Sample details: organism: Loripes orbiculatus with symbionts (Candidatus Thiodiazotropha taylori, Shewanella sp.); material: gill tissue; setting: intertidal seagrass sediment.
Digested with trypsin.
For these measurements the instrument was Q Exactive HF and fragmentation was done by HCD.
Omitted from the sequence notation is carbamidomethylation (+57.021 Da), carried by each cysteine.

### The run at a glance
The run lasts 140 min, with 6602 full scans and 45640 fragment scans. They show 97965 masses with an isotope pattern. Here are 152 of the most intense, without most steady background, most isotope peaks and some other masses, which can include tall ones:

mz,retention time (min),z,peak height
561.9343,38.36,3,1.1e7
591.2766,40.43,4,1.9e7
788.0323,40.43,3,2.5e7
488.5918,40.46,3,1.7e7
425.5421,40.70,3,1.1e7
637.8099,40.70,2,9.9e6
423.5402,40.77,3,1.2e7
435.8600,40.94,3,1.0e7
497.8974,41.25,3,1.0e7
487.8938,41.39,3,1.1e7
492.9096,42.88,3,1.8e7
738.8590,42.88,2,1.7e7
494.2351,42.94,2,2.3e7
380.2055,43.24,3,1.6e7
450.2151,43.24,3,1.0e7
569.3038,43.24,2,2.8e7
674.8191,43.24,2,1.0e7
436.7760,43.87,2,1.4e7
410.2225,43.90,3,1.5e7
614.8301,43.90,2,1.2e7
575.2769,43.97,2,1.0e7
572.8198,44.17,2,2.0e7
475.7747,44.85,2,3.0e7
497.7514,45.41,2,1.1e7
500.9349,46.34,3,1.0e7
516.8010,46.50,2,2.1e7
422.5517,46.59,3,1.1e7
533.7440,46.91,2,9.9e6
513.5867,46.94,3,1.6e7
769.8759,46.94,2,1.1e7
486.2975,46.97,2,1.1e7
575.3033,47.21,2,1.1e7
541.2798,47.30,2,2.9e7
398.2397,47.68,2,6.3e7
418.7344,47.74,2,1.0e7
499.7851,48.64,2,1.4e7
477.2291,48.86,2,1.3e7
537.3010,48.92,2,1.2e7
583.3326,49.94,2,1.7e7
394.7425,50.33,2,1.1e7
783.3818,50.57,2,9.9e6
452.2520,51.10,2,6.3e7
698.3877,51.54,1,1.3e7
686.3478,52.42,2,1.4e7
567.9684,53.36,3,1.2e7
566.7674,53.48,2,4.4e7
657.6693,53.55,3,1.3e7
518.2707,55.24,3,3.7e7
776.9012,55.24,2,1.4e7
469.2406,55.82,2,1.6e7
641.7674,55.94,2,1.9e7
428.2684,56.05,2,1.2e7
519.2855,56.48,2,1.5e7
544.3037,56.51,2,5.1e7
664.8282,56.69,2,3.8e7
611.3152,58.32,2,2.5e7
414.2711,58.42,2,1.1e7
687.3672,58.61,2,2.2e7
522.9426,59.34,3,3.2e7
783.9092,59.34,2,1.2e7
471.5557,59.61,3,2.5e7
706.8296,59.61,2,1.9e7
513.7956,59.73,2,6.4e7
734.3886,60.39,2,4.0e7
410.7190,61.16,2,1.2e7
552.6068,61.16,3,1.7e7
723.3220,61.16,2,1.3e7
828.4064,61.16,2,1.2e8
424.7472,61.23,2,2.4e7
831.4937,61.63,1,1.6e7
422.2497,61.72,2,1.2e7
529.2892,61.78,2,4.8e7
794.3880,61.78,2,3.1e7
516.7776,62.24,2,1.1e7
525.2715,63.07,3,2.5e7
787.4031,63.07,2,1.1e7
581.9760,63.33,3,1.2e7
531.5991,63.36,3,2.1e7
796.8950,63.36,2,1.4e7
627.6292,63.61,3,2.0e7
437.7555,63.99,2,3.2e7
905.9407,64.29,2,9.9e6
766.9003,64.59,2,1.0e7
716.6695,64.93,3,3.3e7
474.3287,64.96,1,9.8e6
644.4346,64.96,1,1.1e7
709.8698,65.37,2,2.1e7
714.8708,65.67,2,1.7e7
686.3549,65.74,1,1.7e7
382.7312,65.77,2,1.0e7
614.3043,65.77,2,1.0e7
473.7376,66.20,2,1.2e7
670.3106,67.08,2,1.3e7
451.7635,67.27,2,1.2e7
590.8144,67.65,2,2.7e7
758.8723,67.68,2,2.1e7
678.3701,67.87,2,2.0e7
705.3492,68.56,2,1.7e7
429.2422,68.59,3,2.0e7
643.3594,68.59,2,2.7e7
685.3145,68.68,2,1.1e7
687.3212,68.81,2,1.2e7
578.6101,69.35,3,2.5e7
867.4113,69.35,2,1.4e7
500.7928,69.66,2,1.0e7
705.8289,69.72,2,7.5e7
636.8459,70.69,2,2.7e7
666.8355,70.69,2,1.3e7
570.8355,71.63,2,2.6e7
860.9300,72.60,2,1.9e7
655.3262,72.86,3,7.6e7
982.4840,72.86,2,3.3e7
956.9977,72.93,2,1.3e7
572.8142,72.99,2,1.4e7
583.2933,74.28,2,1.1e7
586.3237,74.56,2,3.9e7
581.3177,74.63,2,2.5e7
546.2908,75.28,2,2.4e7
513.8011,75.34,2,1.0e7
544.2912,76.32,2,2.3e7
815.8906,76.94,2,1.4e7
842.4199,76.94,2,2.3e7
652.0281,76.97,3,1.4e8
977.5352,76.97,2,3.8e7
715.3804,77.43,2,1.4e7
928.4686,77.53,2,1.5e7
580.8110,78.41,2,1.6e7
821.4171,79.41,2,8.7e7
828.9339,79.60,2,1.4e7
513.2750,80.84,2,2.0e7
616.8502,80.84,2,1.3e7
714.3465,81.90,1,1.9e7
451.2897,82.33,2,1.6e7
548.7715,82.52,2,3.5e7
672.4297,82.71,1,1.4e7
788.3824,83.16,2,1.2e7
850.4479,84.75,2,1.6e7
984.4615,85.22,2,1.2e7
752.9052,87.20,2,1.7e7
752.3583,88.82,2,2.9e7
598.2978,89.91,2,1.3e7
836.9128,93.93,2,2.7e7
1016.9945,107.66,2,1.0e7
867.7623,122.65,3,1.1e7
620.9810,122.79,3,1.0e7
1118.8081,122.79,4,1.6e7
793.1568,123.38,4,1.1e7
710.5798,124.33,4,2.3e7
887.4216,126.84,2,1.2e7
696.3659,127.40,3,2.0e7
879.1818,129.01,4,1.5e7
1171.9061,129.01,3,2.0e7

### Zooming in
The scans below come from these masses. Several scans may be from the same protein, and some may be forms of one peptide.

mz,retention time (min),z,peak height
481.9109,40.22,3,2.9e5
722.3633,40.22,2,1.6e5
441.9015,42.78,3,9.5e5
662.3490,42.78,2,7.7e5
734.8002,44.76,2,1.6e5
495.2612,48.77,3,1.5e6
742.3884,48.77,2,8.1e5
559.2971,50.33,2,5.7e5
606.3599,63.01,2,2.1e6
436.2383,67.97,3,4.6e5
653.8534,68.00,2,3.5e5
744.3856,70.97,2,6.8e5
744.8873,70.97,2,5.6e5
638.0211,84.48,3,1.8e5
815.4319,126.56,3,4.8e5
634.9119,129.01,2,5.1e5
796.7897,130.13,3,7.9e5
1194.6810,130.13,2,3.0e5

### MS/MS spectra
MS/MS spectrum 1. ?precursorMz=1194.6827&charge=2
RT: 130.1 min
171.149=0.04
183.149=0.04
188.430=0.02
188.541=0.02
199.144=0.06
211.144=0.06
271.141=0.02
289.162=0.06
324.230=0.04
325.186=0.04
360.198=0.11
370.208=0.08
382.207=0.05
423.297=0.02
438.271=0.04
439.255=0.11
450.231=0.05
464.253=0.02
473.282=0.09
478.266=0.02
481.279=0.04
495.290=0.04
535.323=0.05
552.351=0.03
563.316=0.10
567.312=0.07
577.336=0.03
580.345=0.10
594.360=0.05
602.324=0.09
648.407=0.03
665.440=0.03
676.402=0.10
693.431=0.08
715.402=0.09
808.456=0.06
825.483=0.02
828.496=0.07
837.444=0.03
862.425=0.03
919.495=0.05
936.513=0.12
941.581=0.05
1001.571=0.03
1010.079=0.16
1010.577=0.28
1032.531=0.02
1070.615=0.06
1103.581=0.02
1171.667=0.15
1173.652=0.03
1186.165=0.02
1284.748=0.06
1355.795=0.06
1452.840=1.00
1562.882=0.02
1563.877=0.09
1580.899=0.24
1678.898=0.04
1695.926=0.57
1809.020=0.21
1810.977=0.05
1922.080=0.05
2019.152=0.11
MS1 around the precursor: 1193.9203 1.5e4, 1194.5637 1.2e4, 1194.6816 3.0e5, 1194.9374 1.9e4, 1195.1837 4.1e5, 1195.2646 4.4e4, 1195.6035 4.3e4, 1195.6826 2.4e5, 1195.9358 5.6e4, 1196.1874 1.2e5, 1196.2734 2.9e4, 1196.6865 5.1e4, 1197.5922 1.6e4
Marked peaks: 171.149: a2, 183.149: internal PL-CO, 199.144: b2, 211.144: internal PL, 271.141: internal VGN, 289.162: y3, 324.230: internal PLI, 325.186: internal NPL, 360.198: y4, 370.208: b4, 382.207: internal GNPL, 438.271: internal NPLI, 439.255: internal PLID, 450.231: b5-NH3, 473.282: y5, 552.351: a6, 563.316: b6-NH3, 567.312: internal PLIDQ, 577.336: y11-H2O²⁺, 580.345: b6, 602.324: y6, 676.402: b7-NH3, 693.431: b7, 715.402: y7, 808.456: b8, 828.496: y8, 919.495: b9-NH3, 936.513: b9, 941.581: y9, 1001.571: y19-NH3²⁺, 1010.079: y19²⁺, 1010.577: y19²⁺ iso1, 1070.615: y10, 1171.667: y11, 1186.165: parent-NH3²⁺, 1284.748: y12, 1355.795: y13, 1452.840: y14, 1562.882: y15-H2O, 1563.877: y15-NH3, 1580.899: y15, 1678.898: y16-NH3, 1695.926: y16, 1809.020: y17, 1922.080: y18, 2019.152: y19
Top candidate: VVGNPLIDQPALTELLLEIAGGR - 0.99
Source protein: ATP synthase subunit delta (atpH, A0A9E4N603, Candidatus Thiodiazotropha)

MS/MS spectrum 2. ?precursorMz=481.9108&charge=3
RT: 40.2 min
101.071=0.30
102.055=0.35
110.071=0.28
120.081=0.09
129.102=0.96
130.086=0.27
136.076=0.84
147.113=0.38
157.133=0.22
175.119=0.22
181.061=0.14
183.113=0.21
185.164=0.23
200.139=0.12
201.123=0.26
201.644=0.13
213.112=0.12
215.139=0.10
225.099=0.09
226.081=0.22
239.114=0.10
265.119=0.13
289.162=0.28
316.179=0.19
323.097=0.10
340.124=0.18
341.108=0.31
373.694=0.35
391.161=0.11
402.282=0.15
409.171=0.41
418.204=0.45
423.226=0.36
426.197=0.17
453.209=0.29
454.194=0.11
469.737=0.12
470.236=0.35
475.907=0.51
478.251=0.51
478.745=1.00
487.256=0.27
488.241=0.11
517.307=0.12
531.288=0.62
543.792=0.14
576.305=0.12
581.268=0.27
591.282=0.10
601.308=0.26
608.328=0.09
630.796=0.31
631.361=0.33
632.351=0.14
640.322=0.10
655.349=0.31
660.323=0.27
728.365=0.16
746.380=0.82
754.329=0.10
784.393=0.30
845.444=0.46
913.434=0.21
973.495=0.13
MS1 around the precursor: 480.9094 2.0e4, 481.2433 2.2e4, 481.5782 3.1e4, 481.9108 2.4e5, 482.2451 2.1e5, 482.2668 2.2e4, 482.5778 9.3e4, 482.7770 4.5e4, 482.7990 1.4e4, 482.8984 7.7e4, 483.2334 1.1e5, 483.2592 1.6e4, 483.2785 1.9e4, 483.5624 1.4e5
Marked peaks: 101.071: a1, 129.102: y1-H2O, 130.086: y1-NH3, 147.113: y1, 201.644: y3²⁺, 225.099: b2-H2O, 226.081: b2-NH3, 316.179: y5²⁺, 340.124: b3-H2O, 341.108: b3-NH3, 373.694: y6²⁺, 402.282: y3, 423.226: y7²⁺, 453.209: b4-H2O, 454.194: b4-NH3, 475.907: parent-H2O³⁺, 478.251: y8-H2O²⁺, 478.745: y8-NH3²⁺, 487.256: y8²⁺, 517.307: y4, 543.792: y9²⁺, 581.268: b5-H2O, 601.308: y10²⁺, 728.365: y6-H2O, 746.380: y6, 845.444: y7, 973.495: y8
Top candidate: QNDIQVDNDRVK - 0.99
Source protein: Trigger factor (tig, A0A9E4KCW2, Candidatus Thiodiazotropha)

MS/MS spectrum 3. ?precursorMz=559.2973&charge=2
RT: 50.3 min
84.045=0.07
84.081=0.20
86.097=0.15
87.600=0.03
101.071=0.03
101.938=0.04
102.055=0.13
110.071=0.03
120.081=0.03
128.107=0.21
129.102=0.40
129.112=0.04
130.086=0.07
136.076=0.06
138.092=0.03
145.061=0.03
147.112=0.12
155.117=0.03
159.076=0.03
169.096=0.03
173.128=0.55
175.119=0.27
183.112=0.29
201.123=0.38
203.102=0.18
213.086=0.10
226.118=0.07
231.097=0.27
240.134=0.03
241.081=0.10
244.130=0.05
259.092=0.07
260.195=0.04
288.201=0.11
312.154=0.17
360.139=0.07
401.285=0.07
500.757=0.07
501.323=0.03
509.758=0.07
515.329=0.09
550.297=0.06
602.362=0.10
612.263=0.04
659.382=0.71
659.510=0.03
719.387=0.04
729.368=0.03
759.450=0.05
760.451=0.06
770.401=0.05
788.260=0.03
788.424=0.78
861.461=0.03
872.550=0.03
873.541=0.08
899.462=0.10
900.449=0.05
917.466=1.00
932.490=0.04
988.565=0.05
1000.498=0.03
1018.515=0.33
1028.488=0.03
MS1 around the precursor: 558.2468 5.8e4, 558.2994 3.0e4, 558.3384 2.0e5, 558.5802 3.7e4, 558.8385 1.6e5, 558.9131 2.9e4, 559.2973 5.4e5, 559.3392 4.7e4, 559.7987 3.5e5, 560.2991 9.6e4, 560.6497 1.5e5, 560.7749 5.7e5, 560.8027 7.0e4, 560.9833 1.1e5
Marked peaks: 84.045: Imm-E-H2O, 86.097: Imm-L/I, 102.055: Imm-E, 129.112: Imm-R, 145.061: internal GS, 173.128: a2, 175.119: y1, 183.112: b2-H2O, 201.123: b2, 203.102: internal TE-CO, 213.086: internal TE-H2O, 231.097: internal TE, 241.081: internal EE-H2O, 259.092: internal EE, 288.201: y2, 312.154: b3-H2O, 360.139: internal TEE, 401.285: y3, 500.757: y9-H2O²⁺, 509.758: y9²⁺, 515.329: y4, 602.362: y5, 659.382: y6, 788.424: y7, 899.462: y8-H2O, 917.466: y8, 1000.498: y9-H2O, 1018.515: y9
Top candidate: VTEEGSNLIR - 0.99
Source protein: ATP synthase subunit delta (atpH, A0A9E4N603, Candidatus Thiodiazotropha)

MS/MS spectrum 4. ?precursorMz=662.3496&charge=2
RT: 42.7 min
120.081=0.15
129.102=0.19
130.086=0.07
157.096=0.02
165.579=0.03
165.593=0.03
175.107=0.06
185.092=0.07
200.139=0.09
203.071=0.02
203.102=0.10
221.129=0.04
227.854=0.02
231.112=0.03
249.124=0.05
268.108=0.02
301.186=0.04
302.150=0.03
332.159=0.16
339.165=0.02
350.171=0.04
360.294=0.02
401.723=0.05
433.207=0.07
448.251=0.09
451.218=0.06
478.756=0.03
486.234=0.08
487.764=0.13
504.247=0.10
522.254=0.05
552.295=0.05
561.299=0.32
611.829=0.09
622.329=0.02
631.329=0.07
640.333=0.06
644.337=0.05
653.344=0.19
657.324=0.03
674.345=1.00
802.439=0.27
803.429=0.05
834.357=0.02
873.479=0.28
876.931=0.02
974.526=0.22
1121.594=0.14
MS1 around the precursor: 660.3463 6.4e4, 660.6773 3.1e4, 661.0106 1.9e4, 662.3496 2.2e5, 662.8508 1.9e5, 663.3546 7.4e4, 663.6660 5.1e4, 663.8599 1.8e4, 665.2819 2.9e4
Marked peaks: 120.081: Imm-F, 175.107: a2, 185.092: b2-H2O, 200.139: internal AK, 203.102: b2, 221.129: internal TF-CO, 231.112: internal TF-H2O, 249.124: internal TF, 301.186: internal TAK, 332.159: b3-H2O, 350.171: b3, 401.723: y7²⁺, 433.207: b4-H2O, 448.251: y4, 451.218: b4, 478.756: y9-H2O²⁺, 487.764: y9²⁺, 504.247: b5-H2O, 522.254: b5, 552.295: y10-H2O²⁺, 561.299: y10²⁺, 611.829: y11²⁺, 653.344: parent-H2O²⁺, 657.324: y6-NH3, 674.345: y6, 802.439: y7, 873.479: y8, 974.526: y9, 1121.594: y10
Top candidate: TTFTAKPESVSR - 0.99

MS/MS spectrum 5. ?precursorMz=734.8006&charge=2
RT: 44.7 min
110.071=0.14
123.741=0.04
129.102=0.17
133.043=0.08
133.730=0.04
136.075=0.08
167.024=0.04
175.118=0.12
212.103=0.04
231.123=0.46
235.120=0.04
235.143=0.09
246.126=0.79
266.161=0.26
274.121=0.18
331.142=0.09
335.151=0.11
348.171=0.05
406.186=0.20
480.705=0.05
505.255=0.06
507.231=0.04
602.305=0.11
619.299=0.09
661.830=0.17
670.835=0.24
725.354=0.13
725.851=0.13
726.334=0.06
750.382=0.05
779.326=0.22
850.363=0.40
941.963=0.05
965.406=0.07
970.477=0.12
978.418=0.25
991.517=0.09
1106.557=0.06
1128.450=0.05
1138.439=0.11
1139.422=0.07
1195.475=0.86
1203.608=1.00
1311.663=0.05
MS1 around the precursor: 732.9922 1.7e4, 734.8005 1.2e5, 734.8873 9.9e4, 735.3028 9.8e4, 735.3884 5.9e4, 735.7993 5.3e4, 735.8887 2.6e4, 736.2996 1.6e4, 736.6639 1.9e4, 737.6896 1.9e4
Marked peaks: 133.043: a1, 175.118: y1, 246.126: a2, 274.121: b2, 331.142: b3, 335.151: y2, 406.186: y3, 505.255: y4, 619.299: y5, 779.326: y6, 850.363: y7, 978.418: y8, 1195.475: y10
Top candidate: CIGCQACNVACR - 0.99
Source protein: DMSO reductase iron-sulfur subunit (dmsB_3, A0A2T3H521, Shewanella algae)

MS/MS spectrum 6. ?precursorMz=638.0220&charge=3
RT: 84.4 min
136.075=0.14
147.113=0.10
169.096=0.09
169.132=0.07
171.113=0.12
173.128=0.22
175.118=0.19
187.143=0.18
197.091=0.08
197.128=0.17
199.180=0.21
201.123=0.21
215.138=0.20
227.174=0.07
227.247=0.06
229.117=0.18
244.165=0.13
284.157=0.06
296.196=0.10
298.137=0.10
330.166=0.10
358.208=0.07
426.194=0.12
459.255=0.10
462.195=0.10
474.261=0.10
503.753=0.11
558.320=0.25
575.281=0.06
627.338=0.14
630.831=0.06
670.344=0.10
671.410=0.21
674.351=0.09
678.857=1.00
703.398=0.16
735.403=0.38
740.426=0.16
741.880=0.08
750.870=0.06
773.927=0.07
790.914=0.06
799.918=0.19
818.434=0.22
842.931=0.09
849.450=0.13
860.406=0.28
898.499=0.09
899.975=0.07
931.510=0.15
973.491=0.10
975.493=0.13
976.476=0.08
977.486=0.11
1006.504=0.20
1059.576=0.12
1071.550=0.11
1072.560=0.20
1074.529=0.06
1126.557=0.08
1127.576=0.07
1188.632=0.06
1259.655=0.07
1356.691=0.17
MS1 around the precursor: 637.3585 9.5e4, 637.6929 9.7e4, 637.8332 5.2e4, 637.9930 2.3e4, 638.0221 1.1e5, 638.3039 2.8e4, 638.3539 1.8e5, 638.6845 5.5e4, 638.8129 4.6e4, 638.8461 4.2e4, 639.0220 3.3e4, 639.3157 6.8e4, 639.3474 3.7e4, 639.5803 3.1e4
Marked peaks: 169.096: internal PA, 173.128: internal TV-CO, 175.118: y1, 187.143: a2, 197.128: b2-H2O, 201.123: internal TV, 215.138: b2, 229.117: internal VE, 296.196: b3-H2O, 298.137: internal PAE, 330.166: internal TVE, 426.194: internal PAEQ, 670.344: y12-NH3²⁺, 678.857: y12²⁺, 703.398: y6, 735.403: y13²⁺, 790.914: y14-H2O²⁺, 799.918: y14²⁺, 818.434: y7, 849.450: y15²⁺, 899.975: y16²⁺, 931.510: y8, 1059.576: y9, 1259.655: y11, 1356.691: y12
Top candidate: LTVELPAEQIDAEVTKR - 0.90
Source protein: Trigger factor (tig, A0A9E4KCW2, Candidatus Thiodiazotropha)

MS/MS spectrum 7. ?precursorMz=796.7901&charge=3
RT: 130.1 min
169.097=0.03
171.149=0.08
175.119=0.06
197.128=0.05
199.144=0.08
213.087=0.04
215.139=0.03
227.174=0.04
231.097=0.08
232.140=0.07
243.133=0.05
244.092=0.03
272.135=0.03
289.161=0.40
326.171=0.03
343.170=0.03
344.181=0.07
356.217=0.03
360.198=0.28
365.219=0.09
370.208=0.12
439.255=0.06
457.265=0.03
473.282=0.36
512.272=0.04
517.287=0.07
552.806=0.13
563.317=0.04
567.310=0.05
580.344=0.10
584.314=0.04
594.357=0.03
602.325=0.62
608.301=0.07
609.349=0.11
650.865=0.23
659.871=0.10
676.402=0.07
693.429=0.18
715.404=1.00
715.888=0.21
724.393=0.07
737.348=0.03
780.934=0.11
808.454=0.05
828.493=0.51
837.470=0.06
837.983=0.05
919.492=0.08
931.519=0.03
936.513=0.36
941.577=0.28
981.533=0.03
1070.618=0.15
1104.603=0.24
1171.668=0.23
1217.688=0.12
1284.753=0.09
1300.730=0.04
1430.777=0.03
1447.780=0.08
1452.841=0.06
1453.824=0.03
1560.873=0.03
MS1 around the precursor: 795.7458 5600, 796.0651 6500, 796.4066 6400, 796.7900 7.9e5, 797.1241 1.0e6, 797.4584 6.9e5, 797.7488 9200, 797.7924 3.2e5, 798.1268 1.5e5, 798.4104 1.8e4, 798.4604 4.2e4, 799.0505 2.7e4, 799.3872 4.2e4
The same neutral mass as scan 1, in a different charge state and at about the same time. Shared peaks include scan 1's y6, y7, y8, y9, y10, y11, y12 and y14.
Marked peaks: 169.097: internal PA, 171.149: a2, 175.119: y1, 197.128: internal LT-H2O, 199.144: b2, 213.087: internal TE-H2O, 215.139: internal LT, 227.174: internal LI, 231.097: internal TE, 232.140: y2, 243.133: internal EL, 244.092: internal DQ, 272.135: y3-NH3, 289.161: y3, 326.171: internal LTE-H2O, 343.170: y4-NH3, 344.181: internal LTE, 356.217: internal ELL, 360.198: y4, 370.208: b4, 439.255: internal PLID, 457.265: internal LTEL, 473.282: y5, 512.272: internal PALTE, 563.317: b6-NH3, 567.310: internal PLIDQ, 580.344: b6, 584.314: y6-H2O, 602.325: y6, 676.402: b7-NH3, 693.429: b7, 715.404: y7, 808.454: b8, 828.493: y8, 919.492: b9-NH3, 936.513: b9, 941.577: y9, 1070.618: y10, 1104.603: b11, 1171.668: y11, 1217.688: b12, 1284.753: y12, 1300.730: b13-H2O, 1447.780: b14, 1452.841: y14, 1560.873: b15
Top candidate: VVGNPLIDQPALTELLLEIAGGR - 0.99
Source protein: ATP synthase subunit delta (atpH, A0A9E4N603, Candidatus Thiodiazotropha)

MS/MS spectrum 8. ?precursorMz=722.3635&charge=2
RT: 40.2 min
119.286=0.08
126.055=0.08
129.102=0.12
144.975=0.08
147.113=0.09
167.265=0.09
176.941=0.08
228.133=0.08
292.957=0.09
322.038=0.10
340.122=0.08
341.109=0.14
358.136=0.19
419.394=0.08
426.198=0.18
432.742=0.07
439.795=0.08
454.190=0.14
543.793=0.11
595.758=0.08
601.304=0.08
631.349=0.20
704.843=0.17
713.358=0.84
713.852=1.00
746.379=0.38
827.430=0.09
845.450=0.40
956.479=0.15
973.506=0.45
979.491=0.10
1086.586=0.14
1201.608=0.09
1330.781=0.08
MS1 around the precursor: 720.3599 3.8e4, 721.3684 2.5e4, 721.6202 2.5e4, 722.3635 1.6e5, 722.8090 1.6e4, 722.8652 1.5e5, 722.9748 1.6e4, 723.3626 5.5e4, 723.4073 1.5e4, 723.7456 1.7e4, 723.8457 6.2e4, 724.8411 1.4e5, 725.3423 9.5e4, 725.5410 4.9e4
Same neutral mass as scan 2, at another charge and at about the same time. The peaks in common include that scan's y1, y6, y7, y8, y9²⁺ and y10²⁺.
Marked peaks: 129.102: y1-H2O, 147.113: y1, 228.133: internal QV, 340.122: b3-H2O, 341.109: b3-NH3, 358.136: b3, 454.190: b4-NH3, 543.793: y9²⁺, 601.304: y10²⁺, 631.349: y5, 713.358: parent-H2O²⁺, 713.852: parent-NH3²⁺, 746.379: y6, 827.430: y7-H2O, 845.450: y7, 956.479: y8-NH3, 973.506: y8, 1086.586: y9, 1201.608: y10
Top candidate: QNDIQVDNDRVK - 0.99
Source protein: Trigger factor (tig, A0A9E4KCW2, Candidatus Thiodiazotropha)

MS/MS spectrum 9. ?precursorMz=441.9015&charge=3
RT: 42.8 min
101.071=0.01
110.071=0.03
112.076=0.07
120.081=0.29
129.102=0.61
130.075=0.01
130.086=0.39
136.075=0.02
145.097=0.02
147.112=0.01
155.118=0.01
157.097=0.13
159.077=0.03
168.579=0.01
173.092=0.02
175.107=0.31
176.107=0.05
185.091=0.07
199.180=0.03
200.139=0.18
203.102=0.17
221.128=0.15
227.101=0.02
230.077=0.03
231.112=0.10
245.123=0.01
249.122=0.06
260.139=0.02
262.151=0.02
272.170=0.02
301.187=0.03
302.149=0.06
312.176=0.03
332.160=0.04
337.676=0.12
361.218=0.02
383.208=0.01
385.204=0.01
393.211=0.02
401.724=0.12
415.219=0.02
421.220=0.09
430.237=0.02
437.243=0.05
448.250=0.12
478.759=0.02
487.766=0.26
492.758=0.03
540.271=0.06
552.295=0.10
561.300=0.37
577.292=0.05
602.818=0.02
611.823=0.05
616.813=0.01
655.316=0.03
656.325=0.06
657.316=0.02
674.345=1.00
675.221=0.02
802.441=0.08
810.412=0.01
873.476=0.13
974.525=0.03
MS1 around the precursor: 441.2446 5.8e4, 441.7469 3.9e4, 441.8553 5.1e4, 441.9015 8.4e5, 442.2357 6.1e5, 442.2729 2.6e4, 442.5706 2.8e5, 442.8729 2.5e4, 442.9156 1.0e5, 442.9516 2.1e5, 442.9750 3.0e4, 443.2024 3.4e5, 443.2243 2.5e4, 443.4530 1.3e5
Same neutral mass as scan 4, at another charge and at about the same time. Recurring here: that scan's y6, y7, y7²⁺, y8, y9, y9²⁺, y10²⁺ and y11²⁺.
Marked peaks: 120.081: Imm-F, 145.097: internal TA-CO, 173.092: internal TA, 175.107: a2, 185.091: b2-H2O, 200.139: internal AK, 203.102: b2, 221.128: internal TF-CO, 227.101: internal PE, 231.112: internal TF-H2O, 245.123: y2-NH3, 249.122: internal TF, 262.151: y2, 301.187: internal TAK, 332.160: b3-H2O, 337.676: y6²⁺, 361.218: y3, 393.211: y7-NH3²⁺, 401.724: y7²⁺, 430.237: y4-H2O, 437.243: y8²⁺, 448.250: y4, 478.759: y9-H2O²⁺, 487.766: y9²⁺, 552.295: y10-H2O²⁺, 561.300: y10²⁺, 577.292: y5, 602.818: y11-H2O²⁺, 611.823: y11²⁺, 657.316: y6-NH3, 674.345: y6, 802.441: y7, 873.476: y8, 974.525: y9
Top candidate: TTFTAKPESVSR - 0.99

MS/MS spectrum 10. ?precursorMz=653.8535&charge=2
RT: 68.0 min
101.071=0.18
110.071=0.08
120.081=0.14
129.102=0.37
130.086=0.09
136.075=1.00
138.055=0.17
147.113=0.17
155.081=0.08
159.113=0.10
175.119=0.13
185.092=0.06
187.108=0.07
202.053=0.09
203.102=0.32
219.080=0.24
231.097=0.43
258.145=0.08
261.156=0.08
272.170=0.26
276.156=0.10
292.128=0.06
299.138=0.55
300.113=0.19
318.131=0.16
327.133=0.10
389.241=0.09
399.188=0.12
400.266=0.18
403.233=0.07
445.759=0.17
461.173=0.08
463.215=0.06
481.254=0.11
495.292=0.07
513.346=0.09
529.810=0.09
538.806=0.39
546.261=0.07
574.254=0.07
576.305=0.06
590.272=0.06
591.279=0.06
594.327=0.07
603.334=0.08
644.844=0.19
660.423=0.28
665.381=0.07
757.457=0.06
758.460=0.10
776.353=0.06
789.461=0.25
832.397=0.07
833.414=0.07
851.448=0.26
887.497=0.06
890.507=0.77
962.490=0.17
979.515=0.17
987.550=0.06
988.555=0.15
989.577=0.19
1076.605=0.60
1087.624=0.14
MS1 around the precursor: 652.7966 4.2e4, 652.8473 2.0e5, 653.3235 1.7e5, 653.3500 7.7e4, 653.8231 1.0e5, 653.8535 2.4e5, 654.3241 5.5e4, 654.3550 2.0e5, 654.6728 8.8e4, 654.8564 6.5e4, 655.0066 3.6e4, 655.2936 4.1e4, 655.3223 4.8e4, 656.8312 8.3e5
Marked peaks: 120.081: Imm-F, 159.113: internal SV-CO, 175.119: y1, 187.108: internal SV, 203.102: a2, 231.097: b2, 272.170: y2, 318.131: b3, 399.188: b4-H2O, 400.266: y3, 445.759: y7²⁺, 495.292: y8²⁺, 513.346: y4, 529.810: y9-H2O²⁺, 538.806: y9²⁺, 594.327: y10-H2O²⁺, 603.334: y10²⁺, 644.844: parent-H2O²⁺, 660.423: y5, 776.353: b7-H2O, 789.461: y6, 890.507: y7, 989.577: y8, 1076.605: y9
Top candidate: TESVTEFLKPR - 0.99
Source protein: DNA-directed RNA polymerase subunit alpha (rpoA, A0A9E4N5K0, Candidatus Thiodiazotropha)

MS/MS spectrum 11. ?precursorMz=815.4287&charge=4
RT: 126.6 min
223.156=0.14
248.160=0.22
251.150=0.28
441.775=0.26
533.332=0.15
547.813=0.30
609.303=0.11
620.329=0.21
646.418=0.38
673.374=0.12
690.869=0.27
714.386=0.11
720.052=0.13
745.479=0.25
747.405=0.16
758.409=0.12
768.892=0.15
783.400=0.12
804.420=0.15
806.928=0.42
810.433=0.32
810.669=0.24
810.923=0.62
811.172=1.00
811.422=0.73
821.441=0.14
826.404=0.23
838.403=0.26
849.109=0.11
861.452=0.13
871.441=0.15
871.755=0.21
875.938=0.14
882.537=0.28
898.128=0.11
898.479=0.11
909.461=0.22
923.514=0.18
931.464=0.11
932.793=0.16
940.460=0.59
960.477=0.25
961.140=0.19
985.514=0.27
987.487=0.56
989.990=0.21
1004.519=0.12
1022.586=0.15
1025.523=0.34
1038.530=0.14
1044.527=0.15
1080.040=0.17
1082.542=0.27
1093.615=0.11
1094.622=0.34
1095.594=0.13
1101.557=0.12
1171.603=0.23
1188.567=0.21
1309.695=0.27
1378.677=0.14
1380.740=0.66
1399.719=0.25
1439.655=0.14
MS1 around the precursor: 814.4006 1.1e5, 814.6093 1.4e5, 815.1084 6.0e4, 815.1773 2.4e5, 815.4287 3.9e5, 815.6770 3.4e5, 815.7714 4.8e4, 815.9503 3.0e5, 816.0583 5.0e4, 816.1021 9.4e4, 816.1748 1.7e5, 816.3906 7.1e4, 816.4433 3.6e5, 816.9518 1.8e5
Marked peaks: 248.160: y2, 441.775: y8²⁺, 533.332: y5, 547.813: y10²⁺, 620.329: y17³⁺, 646.418: y6, 714.386: b7, 720.052: y20³⁺, 745.479: y7, 768.892: b15²⁺, 810.669: parent-H2O⁴⁺, 810.923: parent-NH3⁴⁺, 811.172: parent-NH3⁴⁺ iso1, 811.422: parent-NH3⁴⁺ iso2, 826.404: b16²⁺, 838.403: b24³⁺, 861.452: y16²⁺, 871.441: b25³⁺, 875.938: b17²⁺, 882.537: y8, 931.464: b18-H2O²⁺, 932.793: b27³⁺, 940.460: b18²⁺, 987.487: b10, 989.990: b19²⁺, 1025.523: b20²⁺, 1082.542: b21²⁺, 1094.622: y10, 1171.603: b12, 1188.567: b23²⁺, 1399.719: b14
Top candidate: KGPGQVFASDIALDHDVEVANPDHVIATLTK at M+1 - 0.95
Source protein: DNA-directed RNA polymerase subunit alpha (rpoA, A0A9E4N5K0, Candidatus Thiodiazotropha)

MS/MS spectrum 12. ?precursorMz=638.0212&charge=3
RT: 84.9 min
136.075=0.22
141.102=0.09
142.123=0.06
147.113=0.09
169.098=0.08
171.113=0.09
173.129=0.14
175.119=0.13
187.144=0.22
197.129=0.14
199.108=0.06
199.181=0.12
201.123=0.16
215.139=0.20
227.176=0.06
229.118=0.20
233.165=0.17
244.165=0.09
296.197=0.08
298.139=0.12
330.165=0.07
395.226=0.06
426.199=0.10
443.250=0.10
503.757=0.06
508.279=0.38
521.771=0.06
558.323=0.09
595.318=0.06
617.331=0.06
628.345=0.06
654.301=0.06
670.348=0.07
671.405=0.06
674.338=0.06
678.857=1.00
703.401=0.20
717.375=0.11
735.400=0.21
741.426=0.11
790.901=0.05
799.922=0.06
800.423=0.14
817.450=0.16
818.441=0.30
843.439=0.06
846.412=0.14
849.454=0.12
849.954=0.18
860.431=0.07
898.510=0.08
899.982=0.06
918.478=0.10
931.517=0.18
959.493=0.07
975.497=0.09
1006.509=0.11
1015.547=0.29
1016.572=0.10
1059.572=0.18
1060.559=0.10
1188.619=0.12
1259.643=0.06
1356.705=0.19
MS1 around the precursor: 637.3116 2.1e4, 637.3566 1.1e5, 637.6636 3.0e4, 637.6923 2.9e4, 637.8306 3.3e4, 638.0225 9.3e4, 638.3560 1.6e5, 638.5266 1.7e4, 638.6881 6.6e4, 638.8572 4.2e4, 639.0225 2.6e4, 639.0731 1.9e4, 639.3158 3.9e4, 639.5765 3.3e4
The same precursor as scan 6 and at about the same time. The peaks in common include scan 6's y9, y11, y12, y12²⁺, y13²⁺, y14²⁺, y15²⁺ and y16²⁺.
Marked peaks: 141.102: internal PA-CO, 169.098: internal PA, 173.129: internal TV-CO, 175.119: y1, 187.144: a2, 197.129: b2-H2O, 201.123: internal TV, 215.139: b2, 229.118: internal VE, 296.197: b3-H2O, 298.139: internal PAE, 330.165: internal TVE, 426.199: internal PAEQ, 443.250: b4, 521.771: y9-NH3²⁺, 670.348: y12-NH3²⁺, 678.857: y12²⁺, 703.401: y6, 735.400: y13²⁺, 799.922: y14²⁺, 800.423: y7-H2O, 818.441: y7, 849.454: y15²⁺, 849.954: y15²⁺ iso1, 899.982: y16²⁺, 931.517: y8, 1059.572: y9, 1188.619: y10, 1259.643: y11, 1356.705: y12
Top candidate: LTVELPAEQIDAEVTKR - 0.99
Source protein: Trigger factor (tig, A0A9E4KCW2, Candidatus Thiodiazotropha)

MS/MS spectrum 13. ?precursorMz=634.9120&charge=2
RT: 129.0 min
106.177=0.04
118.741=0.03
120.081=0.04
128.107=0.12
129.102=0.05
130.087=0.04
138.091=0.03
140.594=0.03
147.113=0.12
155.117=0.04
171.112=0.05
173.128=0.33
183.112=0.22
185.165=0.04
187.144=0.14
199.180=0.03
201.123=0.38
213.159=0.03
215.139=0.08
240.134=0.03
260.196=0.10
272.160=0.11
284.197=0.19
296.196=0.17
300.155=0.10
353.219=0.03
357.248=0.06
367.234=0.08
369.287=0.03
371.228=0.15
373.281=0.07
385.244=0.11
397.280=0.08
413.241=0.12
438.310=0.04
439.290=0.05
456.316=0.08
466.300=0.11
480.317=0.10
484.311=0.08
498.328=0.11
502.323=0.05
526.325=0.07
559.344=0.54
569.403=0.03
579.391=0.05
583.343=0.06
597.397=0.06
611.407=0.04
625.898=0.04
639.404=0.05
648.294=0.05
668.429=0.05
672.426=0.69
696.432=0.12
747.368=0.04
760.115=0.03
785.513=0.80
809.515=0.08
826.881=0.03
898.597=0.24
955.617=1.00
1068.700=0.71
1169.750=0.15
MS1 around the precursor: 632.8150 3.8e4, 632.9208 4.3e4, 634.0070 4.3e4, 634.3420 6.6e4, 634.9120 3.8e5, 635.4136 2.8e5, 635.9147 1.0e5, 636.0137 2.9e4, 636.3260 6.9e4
Marked peaks: 129.102: y1-H2O, 130.087: y1-NH3, 147.113: y1, 171.112: internal LG, 173.128: a2, 183.112: b2-H2O, 187.144: internal TL-CO, 201.123: b2, 215.139: internal TL, 260.196: y2, 272.160: internal TLG, 284.197: internal LGL, 296.196: b3-H2O, 300.155: internal IGE, 353.219: b4-H2O, 371.228: b4, 373.281: y3, 385.244: internal TLGL, 397.280: internal LGLL, 413.241: internal LIGE, 456.316: a5, 466.300: b5-H2O, 484.311: b5, 502.323: y4, 559.344: y5, 569.403: a6, 579.391: b6-H2O, 597.397: b6, 672.426: y6, 785.513: y7, 898.597: y8, 955.617: y9, 1068.700: y10, 1169.750: y11
Top candidate: VTLGLLIGEIIK - 0.99
Source protein: Trigger factor (tig, A0A9E4KCW2, Candidatus Thiodiazotropha)

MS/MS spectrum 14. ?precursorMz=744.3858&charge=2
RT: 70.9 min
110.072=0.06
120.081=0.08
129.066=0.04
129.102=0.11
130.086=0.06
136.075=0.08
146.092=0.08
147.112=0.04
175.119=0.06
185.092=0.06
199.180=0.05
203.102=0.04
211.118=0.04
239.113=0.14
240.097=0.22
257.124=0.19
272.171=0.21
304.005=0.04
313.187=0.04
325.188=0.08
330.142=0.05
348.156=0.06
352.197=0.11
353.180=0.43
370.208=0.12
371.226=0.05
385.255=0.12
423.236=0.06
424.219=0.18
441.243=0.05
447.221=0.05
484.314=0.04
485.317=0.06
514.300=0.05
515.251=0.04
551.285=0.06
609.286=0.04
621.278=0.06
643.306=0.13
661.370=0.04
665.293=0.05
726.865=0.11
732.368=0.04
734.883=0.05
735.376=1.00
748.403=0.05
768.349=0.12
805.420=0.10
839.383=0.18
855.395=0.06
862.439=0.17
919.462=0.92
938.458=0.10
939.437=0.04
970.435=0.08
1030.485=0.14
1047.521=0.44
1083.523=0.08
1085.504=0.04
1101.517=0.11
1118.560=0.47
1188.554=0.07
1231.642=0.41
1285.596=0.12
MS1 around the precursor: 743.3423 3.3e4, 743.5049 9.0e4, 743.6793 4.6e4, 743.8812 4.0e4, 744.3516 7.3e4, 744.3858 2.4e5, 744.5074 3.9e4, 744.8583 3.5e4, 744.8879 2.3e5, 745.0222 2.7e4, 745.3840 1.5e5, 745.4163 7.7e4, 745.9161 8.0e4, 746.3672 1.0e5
Marked peaks: 120.081: Imm-F, 175.119: y1, 239.113: b2-H2O, 240.097: b2-NH3, 257.124: b2, 272.171: y2, 313.187: internal QLA, 352.197: b3-H2O, 353.180: b3-NH3, 370.208: b3, 385.255: y3, 423.236: b4-H2O, 424.219: b4-NH3, 441.243: b4, 514.300: y4, 661.370: y5, 735.376: parent-H2O²⁺, 748.403: y6, 805.420: y7, 862.439: y8, 919.462: y9, 1030.485: y10-NH3, 1047.521: y10, 1085.504: b11-H2O, 1118.560: y11, 1231.642: y12
Top candidate: QQLAQGGGSFELPR - 0.99
Source protein: Trigger factor (tig, A0A9E4KCW2, Candidatus Thiodiazotropha)

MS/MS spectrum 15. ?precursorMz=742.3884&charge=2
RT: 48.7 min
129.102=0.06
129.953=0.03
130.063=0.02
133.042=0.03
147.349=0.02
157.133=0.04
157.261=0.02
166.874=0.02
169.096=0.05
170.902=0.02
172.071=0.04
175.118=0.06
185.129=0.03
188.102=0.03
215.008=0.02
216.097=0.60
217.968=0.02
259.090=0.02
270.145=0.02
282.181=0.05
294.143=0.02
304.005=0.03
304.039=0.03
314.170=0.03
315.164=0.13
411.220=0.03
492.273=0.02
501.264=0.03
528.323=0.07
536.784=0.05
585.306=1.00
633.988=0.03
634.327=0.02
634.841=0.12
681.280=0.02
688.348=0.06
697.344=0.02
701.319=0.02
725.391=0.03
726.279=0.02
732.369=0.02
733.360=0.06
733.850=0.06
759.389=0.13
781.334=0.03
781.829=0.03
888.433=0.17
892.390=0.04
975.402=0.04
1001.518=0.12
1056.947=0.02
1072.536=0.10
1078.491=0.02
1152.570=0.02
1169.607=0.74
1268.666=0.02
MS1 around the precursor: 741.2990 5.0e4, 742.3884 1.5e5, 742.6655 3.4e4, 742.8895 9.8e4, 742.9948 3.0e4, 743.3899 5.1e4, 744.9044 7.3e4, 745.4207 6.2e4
Marked peaks: 133.042: Imm-C(cam), 157.133: internal AL-CO, 169.096: internal PA, 175.118: y1, 185.129: internal AL, 188.102: a2, 216.097: b2, 282.181: internal PAL, 314.170: internal ALE, 315.164: b3, 411.220: internal PALE, 501.264: y8²⁺, 528.323: y4, 536.784: y9²⁺, 585.306: y10²⁺, 634.841: y11²⁺, 688.348: y5, 759.389: y6, 888.433: y7, 1001.518: y8, 1152.570: y10-NH3, 1169.607: y10, 1268.666: y11
Top candidate: TNVPALEACPQKR - 0.99

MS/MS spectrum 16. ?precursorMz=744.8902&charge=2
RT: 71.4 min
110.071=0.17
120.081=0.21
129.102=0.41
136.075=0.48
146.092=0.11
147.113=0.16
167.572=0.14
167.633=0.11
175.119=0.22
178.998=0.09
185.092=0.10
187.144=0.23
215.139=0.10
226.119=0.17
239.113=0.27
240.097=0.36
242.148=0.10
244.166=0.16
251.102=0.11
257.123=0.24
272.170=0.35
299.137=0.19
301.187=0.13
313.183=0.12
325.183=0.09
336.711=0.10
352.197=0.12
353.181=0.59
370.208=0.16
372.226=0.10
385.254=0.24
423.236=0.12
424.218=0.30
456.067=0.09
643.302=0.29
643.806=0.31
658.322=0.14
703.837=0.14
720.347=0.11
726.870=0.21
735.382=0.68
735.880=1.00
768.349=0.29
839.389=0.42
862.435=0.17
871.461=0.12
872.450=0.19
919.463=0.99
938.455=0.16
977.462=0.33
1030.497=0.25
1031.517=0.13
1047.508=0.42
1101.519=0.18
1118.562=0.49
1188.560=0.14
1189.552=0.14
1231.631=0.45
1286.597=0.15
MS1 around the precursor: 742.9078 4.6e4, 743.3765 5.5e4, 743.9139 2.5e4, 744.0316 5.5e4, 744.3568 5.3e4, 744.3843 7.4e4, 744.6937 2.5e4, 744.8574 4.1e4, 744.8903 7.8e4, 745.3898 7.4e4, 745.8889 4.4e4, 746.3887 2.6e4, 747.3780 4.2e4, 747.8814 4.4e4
Marked peaks: 120.081: Imm-F, 175.119: y1, 239.113: b2-H2O, 240.097: b2-NH3, 242.148: internal QL, 257.123: b2, 272.170: y2, 313.183: internal QLA, 352.197: b3-H2O, 353.181: b3-NH3, 370.208: b3, 385.254: y3, 423.236: b4-H2O, 424.218: b4-NH3, 735.382: parent-H2O²⁺, 735.880: parent-NH3²⁺, 862.435: y8, 919.463: y9, 1030.497: y10-NH3, 1047.508: y10, 1101.519: y11-NH3, 1118.562: y11, 1231.631: y12
Top candidate: QQLAQGGGSFELPR at M+1 - 0.99
Source protein: Trigger factor (tig, A0A9E4KCW2, Candidatus Thiodiazotropha)

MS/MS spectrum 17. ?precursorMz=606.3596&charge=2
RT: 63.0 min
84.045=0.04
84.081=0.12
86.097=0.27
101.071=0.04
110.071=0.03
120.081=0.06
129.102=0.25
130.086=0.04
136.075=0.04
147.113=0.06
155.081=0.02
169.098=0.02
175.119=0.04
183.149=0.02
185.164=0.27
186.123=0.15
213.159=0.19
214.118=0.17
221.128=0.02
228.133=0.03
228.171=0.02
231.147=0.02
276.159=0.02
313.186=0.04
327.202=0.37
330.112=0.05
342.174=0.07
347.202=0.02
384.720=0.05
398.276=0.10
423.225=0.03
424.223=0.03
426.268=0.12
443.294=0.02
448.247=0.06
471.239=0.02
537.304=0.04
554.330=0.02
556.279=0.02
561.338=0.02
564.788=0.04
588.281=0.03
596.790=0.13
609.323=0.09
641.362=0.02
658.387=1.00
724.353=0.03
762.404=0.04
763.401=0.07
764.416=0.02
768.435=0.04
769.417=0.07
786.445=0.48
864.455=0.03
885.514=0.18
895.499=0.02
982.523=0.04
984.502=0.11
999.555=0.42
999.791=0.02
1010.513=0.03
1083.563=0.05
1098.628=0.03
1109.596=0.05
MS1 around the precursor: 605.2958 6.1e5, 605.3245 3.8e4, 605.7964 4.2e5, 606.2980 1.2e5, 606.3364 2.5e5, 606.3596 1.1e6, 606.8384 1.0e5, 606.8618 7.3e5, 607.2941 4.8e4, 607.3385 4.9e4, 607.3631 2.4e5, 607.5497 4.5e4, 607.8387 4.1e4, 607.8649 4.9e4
Marked peaks: 84.045: Imm-Q-NH3, 86.097: Imm-L/I, 101.071: Imm-Q, 175.119: y1, 185.164: a2, 186.123: internal VN-CO, 213.159: b2, 214.118: internal VN, 228.133: internal VQ, 313.186: internal VNV, 327.202: b3, 342.174: internal NVQ, 347.202: y3, 384.720: y7-H2O²⁺, 398.276: a4, 426.268: b4, 448.247: y4, 537.304: b5-NH3, 554.330: b5, 561.338: y5, 641.362: y6-NH3, 658.387: y6, 768.435: y7-H2O, 769.417: y7-NH3, 786.445: y7, 885.514: y8, 982.523: y9-NH3, 999.555: y9, 1098.628: y10
Top candidate: IVNVQPITATR - 0.80; IVNVQPLTATR - 0.20
Source protein: DNA-directed RNA polymerase subunit alpha (rpoA, A0A9E4N5K0, Candidatus Thiodiazotropha)

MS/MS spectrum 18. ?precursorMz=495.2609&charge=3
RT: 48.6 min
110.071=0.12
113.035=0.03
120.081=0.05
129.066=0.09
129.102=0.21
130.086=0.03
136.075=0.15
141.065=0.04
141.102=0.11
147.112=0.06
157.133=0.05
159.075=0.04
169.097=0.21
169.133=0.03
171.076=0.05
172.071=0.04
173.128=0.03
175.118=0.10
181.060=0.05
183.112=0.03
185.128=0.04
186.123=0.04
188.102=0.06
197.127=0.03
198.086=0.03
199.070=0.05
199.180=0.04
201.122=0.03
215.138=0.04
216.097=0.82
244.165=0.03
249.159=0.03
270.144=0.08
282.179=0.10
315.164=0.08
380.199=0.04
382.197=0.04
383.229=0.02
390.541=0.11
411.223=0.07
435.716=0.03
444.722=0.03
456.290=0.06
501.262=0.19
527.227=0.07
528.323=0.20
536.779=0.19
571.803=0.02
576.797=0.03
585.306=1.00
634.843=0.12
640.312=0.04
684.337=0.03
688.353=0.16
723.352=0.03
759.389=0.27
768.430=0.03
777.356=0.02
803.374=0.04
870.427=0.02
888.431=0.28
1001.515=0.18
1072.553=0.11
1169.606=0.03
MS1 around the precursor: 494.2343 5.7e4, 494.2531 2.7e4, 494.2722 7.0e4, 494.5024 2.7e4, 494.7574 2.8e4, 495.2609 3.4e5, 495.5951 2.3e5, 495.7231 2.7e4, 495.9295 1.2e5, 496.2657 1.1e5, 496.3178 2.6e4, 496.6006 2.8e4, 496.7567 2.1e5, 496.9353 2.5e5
The same neutral mass as scan 15, in a different charge state and at about the same time. Recurring here: that scan's y6, y7, y8, y8²⁺, y9²⁺, y10, y10²⁺ and y11²⁺.
Marked peaks: 141.102: internal PA-CO, 157.133: internal AL-CO, 169.097: internal PA, 169.133: internal VP-CO, 175.118: y1, 185.128: internal AL, 188.102: a2, 197.127: internal VP, 198.086: b2-H2O, 199.070: b2-NH3, 216.097: b2, 282.179: internal PAL, 315.164: b3, 380.199: y6²⁺, 390.541: y10³⁺, 411.223: internal PALE, 435.716: y7-H2O²⁺, 444.722: y7²⁺, 501.262: y8²⁺, 528.323: y4, 536.779: y9²⁺, 576.797: y10-NH3²⁺, 585.306: y10²⁺, 634.843: y11²⁺, 688.353: y5, 759.389: y6, 870.427: y7-H2O, 888.431: y7, 1001.515: y8, 1072.553: y9, 1169.606: y10
Top candidate: TNVPALEACPQKR - 0.99

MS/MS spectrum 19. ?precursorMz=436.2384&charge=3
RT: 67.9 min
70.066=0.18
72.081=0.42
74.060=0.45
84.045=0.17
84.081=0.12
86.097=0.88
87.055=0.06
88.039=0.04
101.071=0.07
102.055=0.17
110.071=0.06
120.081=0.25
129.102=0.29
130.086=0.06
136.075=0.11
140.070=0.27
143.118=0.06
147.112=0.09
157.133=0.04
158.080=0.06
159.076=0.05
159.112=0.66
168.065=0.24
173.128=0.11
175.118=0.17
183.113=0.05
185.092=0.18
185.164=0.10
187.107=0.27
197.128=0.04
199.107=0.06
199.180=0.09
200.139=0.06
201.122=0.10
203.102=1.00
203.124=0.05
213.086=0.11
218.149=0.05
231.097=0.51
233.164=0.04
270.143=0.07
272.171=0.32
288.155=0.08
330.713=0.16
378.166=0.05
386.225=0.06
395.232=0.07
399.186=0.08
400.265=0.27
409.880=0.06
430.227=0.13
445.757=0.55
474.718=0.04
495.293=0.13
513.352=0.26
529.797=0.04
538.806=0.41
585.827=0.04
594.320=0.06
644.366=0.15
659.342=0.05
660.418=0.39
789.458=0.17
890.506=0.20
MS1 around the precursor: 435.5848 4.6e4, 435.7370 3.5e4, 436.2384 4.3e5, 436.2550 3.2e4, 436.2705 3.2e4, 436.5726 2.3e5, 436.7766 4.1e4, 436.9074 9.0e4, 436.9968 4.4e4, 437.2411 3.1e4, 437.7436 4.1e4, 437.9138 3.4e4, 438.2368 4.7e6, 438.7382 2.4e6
Same neutral mass as scan 10, in a different charge state and at about the same time. Shared peaks include scan 10's y3, y4, y5, y6, y7, y7²⁺, y8²⁺ and y9²⁺.
Marked peaks: 70.066: Imm-P, 72.081: Imm-V, 74.060: a1, 84.045: Imm-E-H2O, 84.081: Imm-K-NH3, 86.097: Imm-L/I, 102.055: Imm-E, 120.081: Imm-F, 159.112: internal SV-CO, 173.128: internal VT-CO, 175.118: y1, 183.113: internal VT-H2O, 187.107: internal SV, 201.122: internal VT, 203.102: a2, 213.086: b2-H2O, 231.097: b2, 270.143: internal SVT-H2O, 272.171: y2, 288.155: internal SVT, 330.713: y5²⁺, 378.166: internal TEF, 386.225: y6-H2O²⁺, 395.232: y6²⁺, 399.186: b4-H2O, 400.265: y3, 445.757: y7²⁺, 495.293: y8²⁺, 513.352: y4, 529.797: y9-H2O²⁺, 538.806: y9²⁺, 594.320: y10-H2O²⁺, 660.418: y5, 789.458: y6, 890.506: y7
Top candidate: TESVTEFLKPR - 0.99
Source protein: DNA-directed RNA polymerase subunit alpha (rpoA, A0A9E4N5K0, Candidatus Thiodiazotropha)

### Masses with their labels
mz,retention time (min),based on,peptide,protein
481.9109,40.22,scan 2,QNDIQVDNDRVK,tig
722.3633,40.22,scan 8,QNDIQVDNDRVK,tig
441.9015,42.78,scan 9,TTFTAKPESVSR,-
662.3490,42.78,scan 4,TTFTAKPESVSR,-
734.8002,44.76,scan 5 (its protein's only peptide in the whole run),CIGCQACNVACR,DMSO reductase iron-sulfur subunit (A0A2T3H521) (rests on one peptide)
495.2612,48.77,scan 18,TNVPALEACPQKR,-
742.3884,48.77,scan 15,TNVPALEACPQKR,-
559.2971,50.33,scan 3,VTEEGSNLIR,atpH
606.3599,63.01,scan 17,IVNVQPITATR (I or L uncertain),rpoA
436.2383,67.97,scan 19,TESVTEFLKPR,rpoA
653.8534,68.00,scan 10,TESVTEFLKPR,rpoA
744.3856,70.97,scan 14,QQLAQGGGSFELPR,tig
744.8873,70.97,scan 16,QQLAQGGGSFELPR at M+1,tig
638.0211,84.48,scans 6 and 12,LTVELPAEQIDAEVTKR,tig
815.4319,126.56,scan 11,KGPGQVFASDIALDHDVEVANPDHVIATLTK at M+1,rpoA
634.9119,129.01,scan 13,VTLGLLIGEIIK,tig
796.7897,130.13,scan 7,VVGNPLIDQPALTELLLEIAGGR,atpH
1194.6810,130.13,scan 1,VVGNPLIDQPALTELLLEIAGGR,atpH

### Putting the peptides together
- Scans 1, 3 and 7: 2 peptides of ATP synthase subunit delta (atpH, A0A9E4N603, Candidatus Thiodiazotropha). These scans cover residues 48-80 of its 179 residues.
- Scans 2, 6, 8, 12, 13, 14 and 16: 4 peptides of Trigger factor (tig, A0A9E4KCW2, Candidatus Thiodiazotropha). These scans cover residues 15-31, 319-332 and 343-366 of its 429 residues.
- Scans 10, 11, 17 and 19: 3 peptides of DNA-directed RNA polymerase subunit alpha (rpoA, A0A9E4N5K0, Candidatus Thiodiazotropha). These scans cover residues 2-23 and 105-135 of its 332 residues.